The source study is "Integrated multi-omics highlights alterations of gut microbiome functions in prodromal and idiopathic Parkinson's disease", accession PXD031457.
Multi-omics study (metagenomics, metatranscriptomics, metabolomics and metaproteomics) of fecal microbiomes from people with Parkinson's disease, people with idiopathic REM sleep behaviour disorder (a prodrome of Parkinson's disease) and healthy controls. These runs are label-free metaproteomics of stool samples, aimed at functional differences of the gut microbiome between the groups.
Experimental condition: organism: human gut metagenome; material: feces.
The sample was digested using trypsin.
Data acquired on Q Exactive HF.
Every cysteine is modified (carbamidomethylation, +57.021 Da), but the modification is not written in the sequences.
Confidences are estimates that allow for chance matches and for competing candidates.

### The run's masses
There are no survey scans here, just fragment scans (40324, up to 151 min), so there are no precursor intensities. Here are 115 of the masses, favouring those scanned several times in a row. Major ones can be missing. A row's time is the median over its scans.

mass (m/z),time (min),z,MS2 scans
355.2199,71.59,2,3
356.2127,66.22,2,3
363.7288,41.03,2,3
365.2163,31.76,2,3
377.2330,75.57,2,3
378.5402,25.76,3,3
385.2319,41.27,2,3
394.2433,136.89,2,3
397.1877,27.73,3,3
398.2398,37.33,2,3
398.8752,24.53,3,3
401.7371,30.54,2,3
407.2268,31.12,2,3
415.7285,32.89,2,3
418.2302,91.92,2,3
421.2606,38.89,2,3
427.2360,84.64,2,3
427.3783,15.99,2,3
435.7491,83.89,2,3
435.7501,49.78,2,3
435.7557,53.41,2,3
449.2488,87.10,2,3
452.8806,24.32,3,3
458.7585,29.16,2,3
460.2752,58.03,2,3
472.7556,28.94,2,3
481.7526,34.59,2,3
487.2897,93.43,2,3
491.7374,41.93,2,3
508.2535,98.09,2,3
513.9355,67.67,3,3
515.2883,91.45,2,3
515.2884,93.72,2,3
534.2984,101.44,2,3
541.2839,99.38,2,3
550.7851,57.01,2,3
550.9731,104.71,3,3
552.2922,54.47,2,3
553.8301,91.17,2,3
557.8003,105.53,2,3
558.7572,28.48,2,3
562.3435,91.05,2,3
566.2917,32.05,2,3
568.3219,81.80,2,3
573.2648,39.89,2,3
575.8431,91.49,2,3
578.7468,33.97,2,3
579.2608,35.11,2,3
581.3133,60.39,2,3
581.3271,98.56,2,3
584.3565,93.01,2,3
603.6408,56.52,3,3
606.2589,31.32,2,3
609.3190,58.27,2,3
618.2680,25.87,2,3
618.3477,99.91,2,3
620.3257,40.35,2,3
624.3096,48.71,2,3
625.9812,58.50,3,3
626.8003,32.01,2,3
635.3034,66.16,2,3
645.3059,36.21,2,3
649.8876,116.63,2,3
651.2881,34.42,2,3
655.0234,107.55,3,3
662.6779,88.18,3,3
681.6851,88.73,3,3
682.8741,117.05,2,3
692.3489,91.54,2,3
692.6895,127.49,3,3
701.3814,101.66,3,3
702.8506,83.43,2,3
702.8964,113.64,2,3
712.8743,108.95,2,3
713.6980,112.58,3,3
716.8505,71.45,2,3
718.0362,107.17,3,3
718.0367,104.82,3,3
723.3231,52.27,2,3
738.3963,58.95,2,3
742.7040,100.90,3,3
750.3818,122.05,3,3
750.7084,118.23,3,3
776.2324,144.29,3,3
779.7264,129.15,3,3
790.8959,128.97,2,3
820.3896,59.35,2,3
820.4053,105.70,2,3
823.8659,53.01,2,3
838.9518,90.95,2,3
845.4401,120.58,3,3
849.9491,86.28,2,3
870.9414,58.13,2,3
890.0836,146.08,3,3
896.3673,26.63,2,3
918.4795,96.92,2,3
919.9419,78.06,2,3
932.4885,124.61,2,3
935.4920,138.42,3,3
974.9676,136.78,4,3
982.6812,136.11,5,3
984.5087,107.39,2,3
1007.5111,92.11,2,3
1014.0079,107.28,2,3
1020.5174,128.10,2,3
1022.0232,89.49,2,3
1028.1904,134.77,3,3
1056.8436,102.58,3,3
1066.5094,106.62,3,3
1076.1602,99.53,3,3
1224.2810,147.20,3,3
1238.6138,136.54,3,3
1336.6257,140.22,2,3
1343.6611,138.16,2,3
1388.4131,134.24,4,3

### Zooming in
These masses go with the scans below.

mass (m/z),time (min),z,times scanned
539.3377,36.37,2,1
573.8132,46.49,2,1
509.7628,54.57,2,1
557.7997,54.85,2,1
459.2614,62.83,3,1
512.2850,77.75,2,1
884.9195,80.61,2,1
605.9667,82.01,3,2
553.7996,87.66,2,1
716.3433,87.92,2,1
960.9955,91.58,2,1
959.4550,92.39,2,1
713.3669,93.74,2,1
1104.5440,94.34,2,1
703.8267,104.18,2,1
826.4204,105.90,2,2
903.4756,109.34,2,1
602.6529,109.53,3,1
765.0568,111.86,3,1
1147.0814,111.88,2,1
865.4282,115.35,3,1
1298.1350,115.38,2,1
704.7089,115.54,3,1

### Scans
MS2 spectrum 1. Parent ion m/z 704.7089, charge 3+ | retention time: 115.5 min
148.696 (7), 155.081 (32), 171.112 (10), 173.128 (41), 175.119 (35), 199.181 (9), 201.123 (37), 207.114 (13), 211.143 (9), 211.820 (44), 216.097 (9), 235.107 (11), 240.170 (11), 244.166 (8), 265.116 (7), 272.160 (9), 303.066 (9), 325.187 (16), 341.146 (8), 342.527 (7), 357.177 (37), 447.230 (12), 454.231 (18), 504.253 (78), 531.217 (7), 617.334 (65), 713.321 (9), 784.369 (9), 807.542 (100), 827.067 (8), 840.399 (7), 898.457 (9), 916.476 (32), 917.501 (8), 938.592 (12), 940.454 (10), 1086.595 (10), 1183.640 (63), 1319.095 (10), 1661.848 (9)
Peaks accounted for:
mz,ion
175.119,y1
447.230,y4
504.253,y5
617.334,y6
916.476,y9
1086.595,y11
1183.640,y12
201.123,b2
272.160,b3
325.187,b4-H2O
173.128,a2
244.166,a3
155.081,internal PG
171.112,internal VA
216.097,internal SQ
357.177,internal AAVD
454.231,internal PGIGE
First choice: TVAAVDCLVPGIGEIIGGSQR, probability 90%

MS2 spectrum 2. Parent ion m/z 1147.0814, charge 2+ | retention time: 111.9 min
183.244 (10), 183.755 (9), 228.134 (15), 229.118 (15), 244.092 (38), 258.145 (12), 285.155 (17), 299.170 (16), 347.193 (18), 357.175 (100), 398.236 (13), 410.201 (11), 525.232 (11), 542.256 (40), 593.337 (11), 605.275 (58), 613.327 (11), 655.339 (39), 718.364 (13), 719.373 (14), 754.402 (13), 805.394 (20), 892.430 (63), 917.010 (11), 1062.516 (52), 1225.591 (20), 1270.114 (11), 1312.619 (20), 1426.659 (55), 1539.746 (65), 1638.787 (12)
Peaks accounted for:
mz,ion
347.193,y3
605.275,y5
718.364,y6
805.394,y7
892.430,y8
1062.516,y10
1225.591,y11
1312.619,y12
1426.659,y13
1539.746,y14
1638.787,y15
229.118,b2
357.175,b3
655.339,b6
754.402,b7
258.145,y2-H2O
228.134,internal IN
244.092,internal DQ
285.155,internal NAV
299.170,internal INA
398.236,internal INAV
First choice: IDQINAVLNSYGISSIEEAEK, probability 99%

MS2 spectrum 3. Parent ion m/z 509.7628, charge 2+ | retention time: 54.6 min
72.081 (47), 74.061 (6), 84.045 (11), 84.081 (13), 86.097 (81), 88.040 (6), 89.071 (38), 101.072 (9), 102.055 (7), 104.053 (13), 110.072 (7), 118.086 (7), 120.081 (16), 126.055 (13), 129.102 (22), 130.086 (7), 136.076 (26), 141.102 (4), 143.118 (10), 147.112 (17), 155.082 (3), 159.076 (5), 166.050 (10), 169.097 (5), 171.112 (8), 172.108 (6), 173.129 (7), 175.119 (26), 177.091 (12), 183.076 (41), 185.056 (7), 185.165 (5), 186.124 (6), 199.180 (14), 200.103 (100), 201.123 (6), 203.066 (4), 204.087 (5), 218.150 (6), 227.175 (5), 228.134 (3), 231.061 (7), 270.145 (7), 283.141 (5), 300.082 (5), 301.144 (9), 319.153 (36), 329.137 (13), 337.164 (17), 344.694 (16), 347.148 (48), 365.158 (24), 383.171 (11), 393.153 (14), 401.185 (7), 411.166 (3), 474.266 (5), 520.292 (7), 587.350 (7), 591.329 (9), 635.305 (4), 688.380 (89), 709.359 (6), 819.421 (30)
Peaks accounted for:
mz,ion
175.119,y1
520.292,y4
591.329,y5
688.380,y6
344.694,y6++
819.421,y7
200.103,b2
183.076,b2-NH3
411.166,b4-NH3
172.108,a2
141.102,internal PA-CO
169.097,internal PA
270.145,internal PAT
401.185,internal MPAT
74.061,immonium T
84.045,immonium Q-NH3
86.097,immonium L/I
101.072,immonium Q
104.053,immonium M
First choice: AQMPATMIR, probability 99%

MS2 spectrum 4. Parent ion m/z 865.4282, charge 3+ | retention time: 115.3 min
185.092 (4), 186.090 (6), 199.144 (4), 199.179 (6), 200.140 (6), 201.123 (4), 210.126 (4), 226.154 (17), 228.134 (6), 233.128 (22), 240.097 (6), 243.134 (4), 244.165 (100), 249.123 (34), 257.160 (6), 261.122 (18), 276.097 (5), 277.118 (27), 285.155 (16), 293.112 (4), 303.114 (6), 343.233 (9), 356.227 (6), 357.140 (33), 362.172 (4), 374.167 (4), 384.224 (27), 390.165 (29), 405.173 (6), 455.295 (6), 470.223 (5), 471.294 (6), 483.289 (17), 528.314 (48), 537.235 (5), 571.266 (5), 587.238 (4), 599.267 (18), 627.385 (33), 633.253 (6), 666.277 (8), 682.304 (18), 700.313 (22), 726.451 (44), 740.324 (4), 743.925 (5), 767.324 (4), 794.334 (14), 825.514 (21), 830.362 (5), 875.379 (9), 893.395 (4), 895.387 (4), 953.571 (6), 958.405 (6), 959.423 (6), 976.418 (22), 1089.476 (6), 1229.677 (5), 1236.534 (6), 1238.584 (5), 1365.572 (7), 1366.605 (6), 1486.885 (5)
Peaks accounted for:
mz,ion
244.165,y2
343.233,y3
471.294,y5
528.314,y6
627.385,y7
726.451,y8
825.514,y9
953.571,y10
1229.677,y12
277.118,b2
374.167,b3
633.253,b6
875.379,b8
976.418,b9
1236.534,b11
1365.572,b12
226.154,y2-H2O
958.405,b9-H2O
249.123,a2
185.092,internal PS
186.090,internal GGA
199.144,internal VV
200.140,internal QV-CO
228.134,internal QV
233.128,internal PY-CO
243.134,internal LE
261.122,internal PY
285.155,internal VGGA
293.112,internal YE
357.140,internal PSGD
362.172,internal TPY
390.165,internal PYE
405.173,internal FEQ
470.223,internal PSGDL
537.235,internal PYEF
599.267,internal PSGDLE
666.277,internal PYEFE
794.334,internal PYEFEQ
959.423,b9-H2O iso1
First choice: FEPSGDLETPYEFEQVVVGGAVPK, probability 99%

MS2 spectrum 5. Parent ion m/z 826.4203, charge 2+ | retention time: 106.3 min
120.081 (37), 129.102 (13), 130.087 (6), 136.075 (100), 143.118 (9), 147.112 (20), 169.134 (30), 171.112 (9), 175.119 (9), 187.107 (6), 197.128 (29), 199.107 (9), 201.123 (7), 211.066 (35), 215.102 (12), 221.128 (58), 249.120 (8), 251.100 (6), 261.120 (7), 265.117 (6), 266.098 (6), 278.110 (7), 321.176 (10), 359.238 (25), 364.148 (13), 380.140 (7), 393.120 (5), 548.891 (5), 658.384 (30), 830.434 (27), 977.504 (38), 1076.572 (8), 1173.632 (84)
Peaks accounted for:
mz,ion
175.119,y1
359.238,y3
658.384,y6
830.434,y8
977.504,y9
1076.572,y10
1173.632,y11
215.102,b2
187.107,a2
169.134,internal PV-CO
171.112,internal TP-CO
197.128,internal PV
199.107,internal TP
265.117,internal YT
380.140,internal DYT
120.081,immonium F
136.075,immonium Y
First choice: VDYTPVFGDAIDLAR, probability 99%

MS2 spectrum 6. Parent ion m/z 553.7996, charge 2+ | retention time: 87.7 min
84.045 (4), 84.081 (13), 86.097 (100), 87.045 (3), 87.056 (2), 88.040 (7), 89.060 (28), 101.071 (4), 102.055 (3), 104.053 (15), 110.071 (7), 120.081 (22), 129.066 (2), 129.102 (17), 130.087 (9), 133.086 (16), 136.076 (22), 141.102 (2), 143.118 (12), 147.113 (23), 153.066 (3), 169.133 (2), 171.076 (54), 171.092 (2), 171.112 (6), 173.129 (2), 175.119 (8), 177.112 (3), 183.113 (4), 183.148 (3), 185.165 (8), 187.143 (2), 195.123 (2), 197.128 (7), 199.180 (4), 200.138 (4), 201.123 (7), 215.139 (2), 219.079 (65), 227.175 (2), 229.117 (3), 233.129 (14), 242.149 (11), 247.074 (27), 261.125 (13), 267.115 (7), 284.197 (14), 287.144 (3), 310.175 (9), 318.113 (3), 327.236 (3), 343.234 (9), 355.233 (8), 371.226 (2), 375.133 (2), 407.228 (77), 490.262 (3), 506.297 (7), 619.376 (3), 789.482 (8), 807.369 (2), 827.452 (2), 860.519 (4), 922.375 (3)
Peaks accounted for:
mz,ion
147.113,y1
310.175,y2
407.228,y3
506.297,y4
619.376,y5
789.482,y7
860.519,y8
247.074,b2
318.113,b3
375.133,b4
129.102,y1-H2O
130.087,y1-NH3
88.040,a1
219.079,a2
101.071,internal AG-CO
129.066,internal AG
143.118,internal GL-CO
169.133,internal VP-CO
171.112,internal GL
197.128,internal VP
199.180,internal LL-CO
227.175,internal LL
233.129,internal PY-CO
242.149,internal AGL
261.125,internal PY
284.197,internal GLL
355.233,internal AGLL
84.081,immonium K-NH3
86.097,immonium L/I
104.053,immonium M
136.076,immonium Y
First choice: DMAGLLVPYK, probability 99%

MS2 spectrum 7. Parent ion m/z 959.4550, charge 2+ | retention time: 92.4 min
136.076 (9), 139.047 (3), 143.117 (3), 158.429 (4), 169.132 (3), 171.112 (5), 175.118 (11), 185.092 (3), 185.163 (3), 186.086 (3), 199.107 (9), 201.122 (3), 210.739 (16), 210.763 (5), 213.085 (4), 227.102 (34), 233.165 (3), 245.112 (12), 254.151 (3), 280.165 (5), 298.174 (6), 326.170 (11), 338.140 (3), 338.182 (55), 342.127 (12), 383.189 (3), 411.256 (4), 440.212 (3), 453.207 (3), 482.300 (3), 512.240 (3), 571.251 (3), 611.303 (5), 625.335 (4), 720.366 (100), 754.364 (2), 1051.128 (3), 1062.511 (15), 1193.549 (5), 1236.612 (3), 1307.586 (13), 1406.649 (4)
Peaks accounted for:
mz,ion
175.118,y1
338.182,y2
453.207,y3
720.366,y6
1062.511,y10
1193.549,y11
1307.586,y12
1406.649,y13
171.112,b2
383.189,b4
512.240,b5
611.303,b6
143.117,a2
185.092,internal DP-CO
199.107,internal PE-CO
213.085,internal DP
227.102,internal PE
326.170,internal LDP
342.127,internal DPE
440.212,internal PEVN
571.251,internal PEVNM
136.076,immonium Y
First choice: GLDPEVNMGGIDPGIDYR, probability 99%

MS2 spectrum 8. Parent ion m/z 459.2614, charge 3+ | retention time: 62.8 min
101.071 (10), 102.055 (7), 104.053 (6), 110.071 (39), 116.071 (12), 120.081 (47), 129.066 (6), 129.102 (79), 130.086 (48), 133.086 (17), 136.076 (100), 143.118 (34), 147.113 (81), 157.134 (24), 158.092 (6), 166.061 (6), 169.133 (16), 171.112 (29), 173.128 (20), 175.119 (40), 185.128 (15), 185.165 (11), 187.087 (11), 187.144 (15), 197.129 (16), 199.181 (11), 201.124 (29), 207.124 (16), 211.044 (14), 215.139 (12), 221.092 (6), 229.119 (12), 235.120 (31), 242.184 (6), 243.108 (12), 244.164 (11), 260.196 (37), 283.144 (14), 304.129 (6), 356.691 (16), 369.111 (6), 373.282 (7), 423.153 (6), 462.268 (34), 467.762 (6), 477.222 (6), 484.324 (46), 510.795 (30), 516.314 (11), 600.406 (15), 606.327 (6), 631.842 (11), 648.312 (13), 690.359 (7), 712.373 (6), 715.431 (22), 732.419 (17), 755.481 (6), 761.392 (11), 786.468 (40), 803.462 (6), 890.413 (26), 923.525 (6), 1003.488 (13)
Peaks accounted for:
mz,ion
147.113,y1
260.196,y2
373.282,y3
187.144,y3++
600.406,y6
715.431,y7
786.468,y8
923.525,y9
462.268,y9++
510.795,y10++
631.842,y13++
171.112,b2
890.413,b10
1003.488,b11
129.102,y1-H2O
130.086,y1-NH3
242.184,y2-H2O
606.327,b13-H2O++
143.118,a2
243.108,internal GAN
283.144,internal ANP
110.071,immonium H
First choice: LGANPHAN(+0.98)GGLLLK, probability 99%

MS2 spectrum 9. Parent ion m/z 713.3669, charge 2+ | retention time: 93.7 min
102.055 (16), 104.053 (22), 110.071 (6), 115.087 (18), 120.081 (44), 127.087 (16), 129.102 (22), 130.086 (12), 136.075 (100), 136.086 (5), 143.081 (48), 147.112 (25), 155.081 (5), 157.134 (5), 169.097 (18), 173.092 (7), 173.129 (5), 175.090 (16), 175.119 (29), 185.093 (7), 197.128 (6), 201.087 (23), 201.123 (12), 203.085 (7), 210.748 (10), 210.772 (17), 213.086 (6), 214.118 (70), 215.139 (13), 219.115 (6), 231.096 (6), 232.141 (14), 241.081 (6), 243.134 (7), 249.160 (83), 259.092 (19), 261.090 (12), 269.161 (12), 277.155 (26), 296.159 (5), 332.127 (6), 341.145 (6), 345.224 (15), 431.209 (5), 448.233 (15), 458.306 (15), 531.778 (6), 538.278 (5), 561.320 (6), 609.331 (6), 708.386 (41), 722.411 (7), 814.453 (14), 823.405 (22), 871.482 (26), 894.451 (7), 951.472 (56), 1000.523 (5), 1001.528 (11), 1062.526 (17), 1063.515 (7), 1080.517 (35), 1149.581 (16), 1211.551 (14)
Peaks accounted for:
mz,ion
147.112,y1
538.278,y4
609.331,y5
722.411,y6
1062.526,y9
531.778,y9++
1149.581,y10
277.155,b2
129.102,y1-H2O
130.086,y1-NH3
249.160,a2
341.145,internal PDQ
136.075,immonium Y
1063.515,y9 iso1
First choice: YISPDQLADLYK, probability 95%

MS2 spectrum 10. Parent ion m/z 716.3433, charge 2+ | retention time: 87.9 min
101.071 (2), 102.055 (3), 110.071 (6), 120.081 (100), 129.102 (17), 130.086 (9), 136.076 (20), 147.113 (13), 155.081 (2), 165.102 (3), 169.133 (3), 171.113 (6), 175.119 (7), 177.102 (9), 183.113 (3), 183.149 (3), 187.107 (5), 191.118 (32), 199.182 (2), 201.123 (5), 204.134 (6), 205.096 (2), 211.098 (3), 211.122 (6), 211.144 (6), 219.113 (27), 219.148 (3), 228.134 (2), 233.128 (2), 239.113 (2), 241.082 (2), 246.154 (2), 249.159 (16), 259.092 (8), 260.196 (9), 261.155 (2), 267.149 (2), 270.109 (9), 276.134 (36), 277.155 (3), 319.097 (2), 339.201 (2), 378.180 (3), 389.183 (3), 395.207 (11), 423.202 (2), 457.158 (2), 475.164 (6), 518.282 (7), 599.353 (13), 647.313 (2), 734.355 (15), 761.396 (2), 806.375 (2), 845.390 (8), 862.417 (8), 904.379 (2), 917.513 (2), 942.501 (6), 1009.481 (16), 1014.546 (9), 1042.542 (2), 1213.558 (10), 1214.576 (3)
Peaks accounted for:
mz,ion
147.113,y1
260.196,y2
518.282,y4
734.355,y6
862.417,y7
1009.481,y8
219.113,b2
276.134,b3
423.202,b4
129.102,y1-H2O
130.086,y1-NH3
845.390,y7-NH3
191.118,a2
395.207,a4
177.102,internal GF-CO
205.096,internal GF
241.082,internal EE-H2O
259.092,internal EE
475.164,internal SEEE
101.071,immonium Q
102.055,immonium E
120.081,immonium F
First choice: FAGFFQSEEEIK, probability 99%

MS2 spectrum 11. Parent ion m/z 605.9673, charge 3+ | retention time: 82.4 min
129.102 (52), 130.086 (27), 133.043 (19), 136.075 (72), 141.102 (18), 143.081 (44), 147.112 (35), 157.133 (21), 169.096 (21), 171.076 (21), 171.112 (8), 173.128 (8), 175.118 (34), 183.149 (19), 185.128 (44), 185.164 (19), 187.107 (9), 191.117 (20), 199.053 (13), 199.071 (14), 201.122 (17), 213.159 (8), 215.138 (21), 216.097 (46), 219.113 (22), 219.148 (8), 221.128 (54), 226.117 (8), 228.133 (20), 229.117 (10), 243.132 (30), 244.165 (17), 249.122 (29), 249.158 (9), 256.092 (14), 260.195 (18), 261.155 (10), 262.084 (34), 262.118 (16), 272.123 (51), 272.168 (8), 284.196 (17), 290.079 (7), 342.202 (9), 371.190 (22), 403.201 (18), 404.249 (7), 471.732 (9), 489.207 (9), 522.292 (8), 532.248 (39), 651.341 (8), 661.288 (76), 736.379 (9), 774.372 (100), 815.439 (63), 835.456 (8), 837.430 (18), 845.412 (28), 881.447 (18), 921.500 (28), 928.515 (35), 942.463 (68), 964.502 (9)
Peaks accounted for:
mz,ion
175.118,y1
403.201,y3
532.248,y4
661.288,y5
774.372,y6
845.412,y7
942.463,y8
471.732,y8++
143.081,b2
272.123,b3
371.190,b4
342.202,internal EVI
First choice: AAEVIEFNPALEENNR, probability 99%

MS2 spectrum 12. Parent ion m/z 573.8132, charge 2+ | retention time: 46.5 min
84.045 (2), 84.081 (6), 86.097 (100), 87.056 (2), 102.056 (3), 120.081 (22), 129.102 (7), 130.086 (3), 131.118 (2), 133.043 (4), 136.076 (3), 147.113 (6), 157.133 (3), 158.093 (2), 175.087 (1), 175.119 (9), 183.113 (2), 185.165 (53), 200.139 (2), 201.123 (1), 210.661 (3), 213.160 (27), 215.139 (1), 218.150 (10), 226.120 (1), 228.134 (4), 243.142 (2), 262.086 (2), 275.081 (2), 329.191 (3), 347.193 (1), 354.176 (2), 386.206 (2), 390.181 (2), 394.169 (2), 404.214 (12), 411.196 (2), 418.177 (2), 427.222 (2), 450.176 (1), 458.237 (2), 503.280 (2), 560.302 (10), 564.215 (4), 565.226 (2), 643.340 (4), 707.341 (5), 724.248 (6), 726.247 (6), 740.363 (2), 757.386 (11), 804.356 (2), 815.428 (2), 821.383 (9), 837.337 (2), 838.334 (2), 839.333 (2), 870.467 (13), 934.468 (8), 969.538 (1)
Peaks accounted for:
mz,ion
147.113,y1
218.150,y2
347.193,y3
404.214,y4
503.280,y5
560.302,y6
707.341,y7
354.176,y7++
821.383,y8
411.196,y8++
934.468,y9
213.160,b2
129.102,y1-H2O
130.086,y1-NH3
200.139,y2-H2O
201.123,y2-NH3
386.206,y4-H2O
243.142,y5-H2O++
643.340,y7-CH4SO
757.386,y8-CH4SO
804.356,y8-NH3
870.467,y9-CH4SO
969.538,y10-CH4SO
185.165,a2
228.134,internal IN
262.086,internal NM(+15.99)
418.177,internal NM(+15.99)GV
84.045,immonium E-H2O
84.081,immonium K-NH3
86.097,immonium L/I
87.056,immonium N
102.056,immonium E
First choice: IVINM(+15.99)GVGEAK, probability 99%

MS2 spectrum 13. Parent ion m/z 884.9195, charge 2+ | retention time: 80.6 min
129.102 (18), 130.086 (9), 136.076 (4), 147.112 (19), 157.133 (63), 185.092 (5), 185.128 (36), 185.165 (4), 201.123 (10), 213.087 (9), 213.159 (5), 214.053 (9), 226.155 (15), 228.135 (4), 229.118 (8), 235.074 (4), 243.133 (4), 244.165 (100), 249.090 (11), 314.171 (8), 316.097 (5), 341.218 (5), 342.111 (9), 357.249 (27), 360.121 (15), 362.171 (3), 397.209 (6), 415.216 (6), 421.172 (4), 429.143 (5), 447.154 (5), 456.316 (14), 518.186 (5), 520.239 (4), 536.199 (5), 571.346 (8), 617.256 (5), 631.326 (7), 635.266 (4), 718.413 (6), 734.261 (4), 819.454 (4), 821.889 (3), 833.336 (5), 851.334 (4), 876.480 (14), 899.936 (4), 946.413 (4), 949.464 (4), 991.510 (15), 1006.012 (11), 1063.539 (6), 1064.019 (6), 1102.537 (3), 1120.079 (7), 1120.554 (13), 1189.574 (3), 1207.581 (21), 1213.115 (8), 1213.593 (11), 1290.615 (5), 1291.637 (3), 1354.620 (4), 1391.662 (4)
Peaks accounted for:
mz,ion
147.112,y1
244.165,y2
357.249,y3
456.316,y4
571.346,y5
718.413,y6
819.454,y7
876.480,y8
991.510,y9
1120.554,y10
1207.581,y11
1354.620,y12
185.128,b2
314.171,b3
415.216,b4
129.102,y1-H2O
130.086,y1-NH3
226.155,y2-H2O
1102.537,y10-H2O
1189.574,y11-H2O
1290.615,y12-CH4SO
1391.662,y13-CH4SO
397.209,b4-H2O
157.133,a2
185.165,internal VL-CO
213.159,internal VL
235.074,internal M(+15.99)S
243.133,internal IE
249.090,internal TM(+15.99)
362.171,internal FDV
421.172,internal DGTF
1291.637,y12-CH4SO iso1
First choice: AIETM(+15.99)SEDGTFDVLPK, probability 99%

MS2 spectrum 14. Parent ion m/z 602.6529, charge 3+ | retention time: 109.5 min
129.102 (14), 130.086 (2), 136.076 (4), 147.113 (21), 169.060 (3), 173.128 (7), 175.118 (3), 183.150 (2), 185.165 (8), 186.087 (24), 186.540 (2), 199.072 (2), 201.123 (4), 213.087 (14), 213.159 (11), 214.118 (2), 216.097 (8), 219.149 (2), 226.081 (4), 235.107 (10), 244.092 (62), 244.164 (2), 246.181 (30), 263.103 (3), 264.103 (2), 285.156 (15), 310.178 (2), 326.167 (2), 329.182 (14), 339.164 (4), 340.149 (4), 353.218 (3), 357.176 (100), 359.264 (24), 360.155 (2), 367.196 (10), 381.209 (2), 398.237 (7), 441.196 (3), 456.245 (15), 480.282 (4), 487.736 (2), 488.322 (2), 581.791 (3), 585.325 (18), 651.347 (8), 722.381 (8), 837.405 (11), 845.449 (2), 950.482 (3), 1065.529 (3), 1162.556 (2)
Peaks accounted for:
mz,ion
147.113,y1
310.178,y2
367.196,y3
480.282,y4
651.347,y6
722.381,y7
837.405,y8
950.482,y9
1065.529,y10
1162.556,y11
581.791,y11++
186.087,b2
285.156,b3
398.237,b4
129.102,y1-H2O
130.086,y1-NH3
169.060,b2-NH3
381.209,b4-NH3
244.092,internal DAG
326.167,internal PDL
357.176,internal LDAG
360.155,internal FPD
441.196,internal PDLD
136.076,immonium Y
First choice: ANVLVFPDLDAGNIGYK, probability 99%

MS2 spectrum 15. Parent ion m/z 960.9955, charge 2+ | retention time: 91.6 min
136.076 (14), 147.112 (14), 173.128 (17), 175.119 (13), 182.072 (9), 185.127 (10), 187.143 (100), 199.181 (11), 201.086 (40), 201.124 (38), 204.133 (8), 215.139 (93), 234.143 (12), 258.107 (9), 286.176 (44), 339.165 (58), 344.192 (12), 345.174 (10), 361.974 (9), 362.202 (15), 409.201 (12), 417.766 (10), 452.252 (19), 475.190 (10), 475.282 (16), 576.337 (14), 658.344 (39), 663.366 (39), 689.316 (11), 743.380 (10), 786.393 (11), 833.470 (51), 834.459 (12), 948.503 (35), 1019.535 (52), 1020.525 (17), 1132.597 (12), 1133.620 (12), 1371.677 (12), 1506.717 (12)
Peaks accounted for:
mz,ion
147.112,y1
234.143,y2
362.202,y3
475.282,y4
576.337,y5
663.366,y6
833.470,y8
948.503,y9
1019.535,y10
215.139,b2
286.176,b3
344.192,y3-H2O
345.174,y3-NH3
187.143,a2
173.128,internal LS-CO
185.127,internal LA
201.086,internal AE
201.124,internal LS
258.107,internal AEG
1020.525,y10 iso1
First choice: TLAEGTDTLADGLSTLQSK, probability 99%

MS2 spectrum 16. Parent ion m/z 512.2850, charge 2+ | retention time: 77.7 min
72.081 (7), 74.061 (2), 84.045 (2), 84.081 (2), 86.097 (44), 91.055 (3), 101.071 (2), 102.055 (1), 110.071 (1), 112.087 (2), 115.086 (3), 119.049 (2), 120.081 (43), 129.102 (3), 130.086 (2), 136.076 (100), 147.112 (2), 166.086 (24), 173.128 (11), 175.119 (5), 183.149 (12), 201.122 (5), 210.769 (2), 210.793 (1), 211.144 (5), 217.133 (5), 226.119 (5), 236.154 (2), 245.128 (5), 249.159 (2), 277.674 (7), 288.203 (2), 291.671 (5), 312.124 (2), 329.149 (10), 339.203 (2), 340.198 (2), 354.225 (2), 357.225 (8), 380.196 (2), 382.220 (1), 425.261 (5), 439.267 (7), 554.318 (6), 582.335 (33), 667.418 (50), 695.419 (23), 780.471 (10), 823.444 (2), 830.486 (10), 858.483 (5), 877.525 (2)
Peaks accounted for:
mz,ion
166.086,y1
329.149,y2
823.444,y6
201.122,b2
357.225,b3
582.335,b5
291.671,b5++
695.419,b6
858.483,b7
340.198,b3-NH3
74.061,a1
173.128,a2
667.418,a6
830.486,a7
226.119,internal PQ
339.203,internal PQI
382.220,internal RPQ
72.081,immonium V
84.045,immonium Q-NH3
86.097,immonium L/I
101.071,immonium Q
112.087,immonium R-NH3
120.081,immonium F
136.076,immonium Y
First choice: TVRPQIYF, probability 99%

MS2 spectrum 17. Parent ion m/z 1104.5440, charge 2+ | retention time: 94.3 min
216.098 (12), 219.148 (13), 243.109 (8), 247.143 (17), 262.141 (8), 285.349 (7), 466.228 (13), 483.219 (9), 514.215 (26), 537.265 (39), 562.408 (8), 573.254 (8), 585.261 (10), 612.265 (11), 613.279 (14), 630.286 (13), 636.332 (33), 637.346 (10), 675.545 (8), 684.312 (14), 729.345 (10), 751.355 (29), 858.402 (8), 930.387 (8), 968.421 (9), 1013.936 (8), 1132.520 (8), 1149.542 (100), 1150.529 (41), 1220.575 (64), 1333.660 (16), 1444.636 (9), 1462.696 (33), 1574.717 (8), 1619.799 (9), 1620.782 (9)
Peaks accounted for:
mz,ion
262.141,y2
466.228,y4
537.265,y5
636.332,y6
751.355,y7
1149.542,y11
1220.575,y12
1333.660,y13
1462.696,y14
247.143,b2
1132.520,y11-NH3
630.286,b7-NH3
858.402,b9-NH3
219.148,a2
216.098,internal NT
243.109,internal AGN
514.215,internal PTAED
613.279,internal PTAEDV
637.346,y6 iso1
1150.529,y11 iso1
First choice: VFAGNTGVEIAPTAEDVAGFDK, probability 90%

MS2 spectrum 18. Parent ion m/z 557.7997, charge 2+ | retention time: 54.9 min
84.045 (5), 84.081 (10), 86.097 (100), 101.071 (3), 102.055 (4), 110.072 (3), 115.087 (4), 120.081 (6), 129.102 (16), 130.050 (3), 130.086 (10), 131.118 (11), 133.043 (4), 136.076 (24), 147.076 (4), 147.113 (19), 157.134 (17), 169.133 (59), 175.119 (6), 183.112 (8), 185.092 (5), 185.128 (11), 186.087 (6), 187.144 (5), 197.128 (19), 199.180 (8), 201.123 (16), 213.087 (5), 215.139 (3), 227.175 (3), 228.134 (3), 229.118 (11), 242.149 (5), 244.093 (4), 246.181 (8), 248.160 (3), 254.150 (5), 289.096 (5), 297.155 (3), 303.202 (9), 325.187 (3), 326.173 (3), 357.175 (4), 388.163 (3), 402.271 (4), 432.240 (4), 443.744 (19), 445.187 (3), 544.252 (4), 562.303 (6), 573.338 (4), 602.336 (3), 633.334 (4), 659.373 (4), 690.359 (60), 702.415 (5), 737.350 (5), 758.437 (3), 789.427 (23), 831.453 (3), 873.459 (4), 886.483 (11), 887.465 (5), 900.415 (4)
Peaks accounted for:
mz,ion
147.113,y1
246.181,y2
303.202,y3
402.271,y4
562.303,y5
633.334,y6
690.359,y7
789.427,y8
886.483,y9
443.744,y9++
229.118,b2
326.173,b3
129.102,y1-H2O
130.086,y1-NH3
201.123,a2
169.133,internal PV-CO
185.092,internal DP-CO
197.128,internal PV
213.087,internal DP
228.134,internal VGA
254.150,internal PVG
289.096,internal GAC
325.187,internal PVGA
388.163,internal VGAC
84.081,immonium K-NH3
86.097,immonium L/I
133.043,immonium C(cam)
First choice: IDPVGACVGVK, probability 99%

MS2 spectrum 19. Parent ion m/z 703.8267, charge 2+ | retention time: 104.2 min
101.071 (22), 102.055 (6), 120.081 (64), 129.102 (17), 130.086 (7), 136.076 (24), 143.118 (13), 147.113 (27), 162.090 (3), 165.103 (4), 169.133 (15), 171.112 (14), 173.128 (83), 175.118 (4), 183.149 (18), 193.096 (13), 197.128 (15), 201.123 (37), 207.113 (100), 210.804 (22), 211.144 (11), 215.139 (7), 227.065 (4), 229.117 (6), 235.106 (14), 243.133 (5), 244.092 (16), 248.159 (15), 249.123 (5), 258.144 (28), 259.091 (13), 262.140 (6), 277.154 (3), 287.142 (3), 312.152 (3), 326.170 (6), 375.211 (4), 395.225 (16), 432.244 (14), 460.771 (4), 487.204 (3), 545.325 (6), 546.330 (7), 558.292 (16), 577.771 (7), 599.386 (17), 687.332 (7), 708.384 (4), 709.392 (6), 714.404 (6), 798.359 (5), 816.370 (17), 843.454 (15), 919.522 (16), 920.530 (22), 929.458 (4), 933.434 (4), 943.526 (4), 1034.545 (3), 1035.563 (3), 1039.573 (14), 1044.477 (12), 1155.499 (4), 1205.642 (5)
Peaks accounted for:
mz,ion
147.113,y1
248.159,y2
395.225,y3
558.292,y4
687.332,y5
816.370,y6
929.458,y7
1044.477,y8
235.106,b2
129.102,y1-H2O
130.086,y1-NH3
798.359,y6-H2O
1155.499,y9-NH3
577.771,y9-H2O++
207.113,a2
487.204,internal DIEE
101.071,immonium Q
102.055,immonium E
120.081,immonium F
136.076,immonium Y
First choice: SFQDIEEYFTK, probability 99%
Probable co-eluting peptide: SLGLDPIYLGIDK, charge 2, m/z 702.39; its peaks: b2 201.123, b3 258.144, y2 262.140, y4 432.244, y5 545.325, y6 708.384

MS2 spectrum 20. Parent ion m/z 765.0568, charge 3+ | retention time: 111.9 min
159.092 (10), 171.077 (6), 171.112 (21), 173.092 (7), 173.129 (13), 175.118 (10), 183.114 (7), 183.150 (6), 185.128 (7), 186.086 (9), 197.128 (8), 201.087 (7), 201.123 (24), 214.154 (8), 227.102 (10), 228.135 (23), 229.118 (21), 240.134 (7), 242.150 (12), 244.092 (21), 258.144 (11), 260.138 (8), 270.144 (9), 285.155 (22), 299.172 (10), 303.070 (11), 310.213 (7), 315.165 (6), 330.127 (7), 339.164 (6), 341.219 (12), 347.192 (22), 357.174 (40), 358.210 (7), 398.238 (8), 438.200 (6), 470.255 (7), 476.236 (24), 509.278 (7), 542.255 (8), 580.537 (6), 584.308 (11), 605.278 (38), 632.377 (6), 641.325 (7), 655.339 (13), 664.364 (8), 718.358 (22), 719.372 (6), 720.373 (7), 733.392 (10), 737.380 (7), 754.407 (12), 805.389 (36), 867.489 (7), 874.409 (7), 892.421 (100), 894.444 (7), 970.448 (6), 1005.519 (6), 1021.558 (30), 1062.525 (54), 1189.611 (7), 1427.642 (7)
Same neutral mass as scan 2, at another charge and at about the same time. Shared peaks include that scan's b6, b7, y3, y5, y6, y7, y8 and y10.
Peaks accounted for:
mz,ion
347.192,y3
476.236,y4
605.278,y5
718.358,y6
805.389,y7
892.421,y8
1062.525,y10
229.118,b2
357.174,b3
470.255,b4
584.308,b5
655.339,b6
754.407,b7
867.489,b8
258.144,y2-H2O
874.409,y8-H2O
438.200,y8-NH3++
339.164,b3-H2O
737.380,b7-NH3
201.123,a2
171.112,internal AV
173.092,internal EA-CO
186.086,internal NA
201.087,internal EA
214.154,internal QI-CO
228.135,internal IN
242.150,internal QI
244.092,internal DQ
285.155,internal NAV
299.172,internal INA
315.165,internal LNS
330.127,internal EEA
398.238,internal INAV
719.372,y6 iso1
First choice: IDQINAVLNSYGISSIEEAEK, probability 99%

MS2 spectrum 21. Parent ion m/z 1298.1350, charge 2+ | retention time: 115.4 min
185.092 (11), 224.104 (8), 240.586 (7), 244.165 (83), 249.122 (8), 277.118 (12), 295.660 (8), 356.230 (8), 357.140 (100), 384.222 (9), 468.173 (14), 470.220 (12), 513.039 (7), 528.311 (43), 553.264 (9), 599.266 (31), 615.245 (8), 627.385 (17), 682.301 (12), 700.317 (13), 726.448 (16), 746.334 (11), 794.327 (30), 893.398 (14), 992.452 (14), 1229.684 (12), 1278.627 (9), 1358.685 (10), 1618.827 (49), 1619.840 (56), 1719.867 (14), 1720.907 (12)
Peaks accounted for:
mz,ion
244.165,y2
528.311,y6
627.385,y7
726.448,y8
1229.684,y12
1618.827,y15
1719.867,y16
277.118,b2
746.334,b7
615.245,b6-H2O
249.122,a2
185.092,internal PS
357.140,internal PSGD
470.220,internal PSGDL
599.266,internal PSGDLE
794.327,internal PYEFEQ
1619.840,y15 iso1
First choice: FEPSGDLETPYEFEQVVVGGAVPK selected as M+1, probability 90%

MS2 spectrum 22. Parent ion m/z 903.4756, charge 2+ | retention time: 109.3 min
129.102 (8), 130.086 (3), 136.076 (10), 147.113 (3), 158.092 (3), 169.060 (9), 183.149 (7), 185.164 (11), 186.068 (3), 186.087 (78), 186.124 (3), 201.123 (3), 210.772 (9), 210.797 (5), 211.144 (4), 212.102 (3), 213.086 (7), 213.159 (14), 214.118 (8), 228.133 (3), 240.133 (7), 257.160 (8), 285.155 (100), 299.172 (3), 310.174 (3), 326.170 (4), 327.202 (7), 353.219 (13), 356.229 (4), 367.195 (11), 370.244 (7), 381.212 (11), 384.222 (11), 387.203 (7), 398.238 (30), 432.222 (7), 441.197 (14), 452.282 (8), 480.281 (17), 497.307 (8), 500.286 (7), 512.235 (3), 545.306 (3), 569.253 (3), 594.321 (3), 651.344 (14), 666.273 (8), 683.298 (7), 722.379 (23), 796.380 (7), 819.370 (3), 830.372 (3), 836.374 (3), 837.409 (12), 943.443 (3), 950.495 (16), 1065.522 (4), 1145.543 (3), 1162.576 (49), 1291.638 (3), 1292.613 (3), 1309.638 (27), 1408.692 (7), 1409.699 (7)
Same neutral mass as scan 14, in a different charge state and at about the same time. Shared peaks include that scan's y3, y4, y6, y7, y8, y9, y10 and y11.
Peaks accounted for:
mz,ion
147.113,y1
310.174,y2
367.195,y3
480.281,y4
594.321,y5
651.344,y6
722.379,y7
837.409,y8
950.495,y9
1065.522,y10
1162.576,y11
1309.638,y12
1408.692,y13
186.087,b2
285.155,b3
398.238,b4
497.307,b5
129.102,y1-H2O
130.086,y1-NH3
1145.543,y11-NH3
1291.638,y12-H2O
1292.613,y12-NH3
169.060,b2-NH3
381.212,b4-NH3
158.092,a2
257.160,a3
370.244,a4
185.164,internal VL-CO
186.124,internal NV-CO
213.086,internal PD
213.159,internal VL
214.118,internal NV
228.133,internal NI
326.170,internal PDL
327.202,internal NVL
441.197,internal PDLD
512.235,internal PDLDA
569.253,internal PDLDAG
136.076,immonium Y
1409.699,y13 iso1
First choice: ANVLVFPDLDAGNIGYK, probability 99%

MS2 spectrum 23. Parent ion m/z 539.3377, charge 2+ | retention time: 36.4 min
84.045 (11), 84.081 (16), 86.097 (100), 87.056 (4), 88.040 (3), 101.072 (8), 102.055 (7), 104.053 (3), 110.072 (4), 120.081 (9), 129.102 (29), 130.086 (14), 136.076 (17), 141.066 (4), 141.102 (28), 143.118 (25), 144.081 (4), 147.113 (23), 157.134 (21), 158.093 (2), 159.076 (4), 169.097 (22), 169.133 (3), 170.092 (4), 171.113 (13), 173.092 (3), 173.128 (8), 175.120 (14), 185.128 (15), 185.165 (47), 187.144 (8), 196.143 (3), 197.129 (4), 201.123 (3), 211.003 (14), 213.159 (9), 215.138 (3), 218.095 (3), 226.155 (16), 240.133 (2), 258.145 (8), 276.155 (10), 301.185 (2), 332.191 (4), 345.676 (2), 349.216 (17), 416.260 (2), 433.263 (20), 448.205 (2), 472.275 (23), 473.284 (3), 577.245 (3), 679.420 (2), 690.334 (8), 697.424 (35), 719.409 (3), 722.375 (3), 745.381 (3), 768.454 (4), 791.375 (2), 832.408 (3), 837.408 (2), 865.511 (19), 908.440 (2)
Peaks accounted for:
mz,ion
147.113,y1
276.155,y2
472.275,y4
697.424,y6
349.216,y6++
768.454,y7
865.511,y8
433.263,y8++
213.159,b2
129.102,y1-H2O
130.086,y1-NH3
258.145,y2-H2O
679.420,y6-H2O
185.165,a2
141.102,internal PA-CO
169.097,internal PA
169.133,internal PV-CO
197.129,internal PV
226.155,internal PK
84.045,immonium E-H2O
84.081,immonium K-NH3
86.097,immonium L/I
102.055,immonium E
473.284,y4 iso1
First choice: VIPAPKPVEK, probability 99%

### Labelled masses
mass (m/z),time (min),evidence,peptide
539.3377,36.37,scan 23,VIPAPKPVEK
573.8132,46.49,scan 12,IVINM(+15.99)GVGEAK
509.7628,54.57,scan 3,AQMPATMIR
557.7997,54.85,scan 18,IDPVGACVGVK
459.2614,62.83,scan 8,LGANPHAN(+0.98)GGLLLK
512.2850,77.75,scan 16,TVRPQIYF
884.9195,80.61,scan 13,AIETM(+15.99)SEDGTFDVLPK
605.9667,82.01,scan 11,AAEVIEFNPALEENNR
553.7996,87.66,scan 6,DMAGLLVPYK
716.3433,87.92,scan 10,FAGFFQSEEEIK
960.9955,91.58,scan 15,TLAEGTDTLADGLSTLQSK
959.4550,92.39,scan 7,GLDPEVNMGGIDPGIDYR
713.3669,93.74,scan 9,YISPDQLADLYK
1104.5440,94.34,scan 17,VFAGNTGVEIAPTAEDVAGFDK
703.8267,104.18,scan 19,SFQDIEEYFTK
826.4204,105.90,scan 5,VDYTPVFGDAIDLAR
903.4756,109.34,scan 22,ANVLVFPDLDAGNIGYK
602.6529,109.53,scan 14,ANVLVFPDLDAGNIGYK
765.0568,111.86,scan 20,IDQINAVLNSYGISSIEEAEK
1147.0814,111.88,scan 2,IDQINAVLNSYGISSIEEAEK
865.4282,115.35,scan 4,FEPSGDLETPYEFEQVVVGGAVPK
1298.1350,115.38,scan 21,FEPSGDLETPYEFEQVVVGGAVPK selected as M+1
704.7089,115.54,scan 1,TVAAVDCLVPGIGEIIGGSQR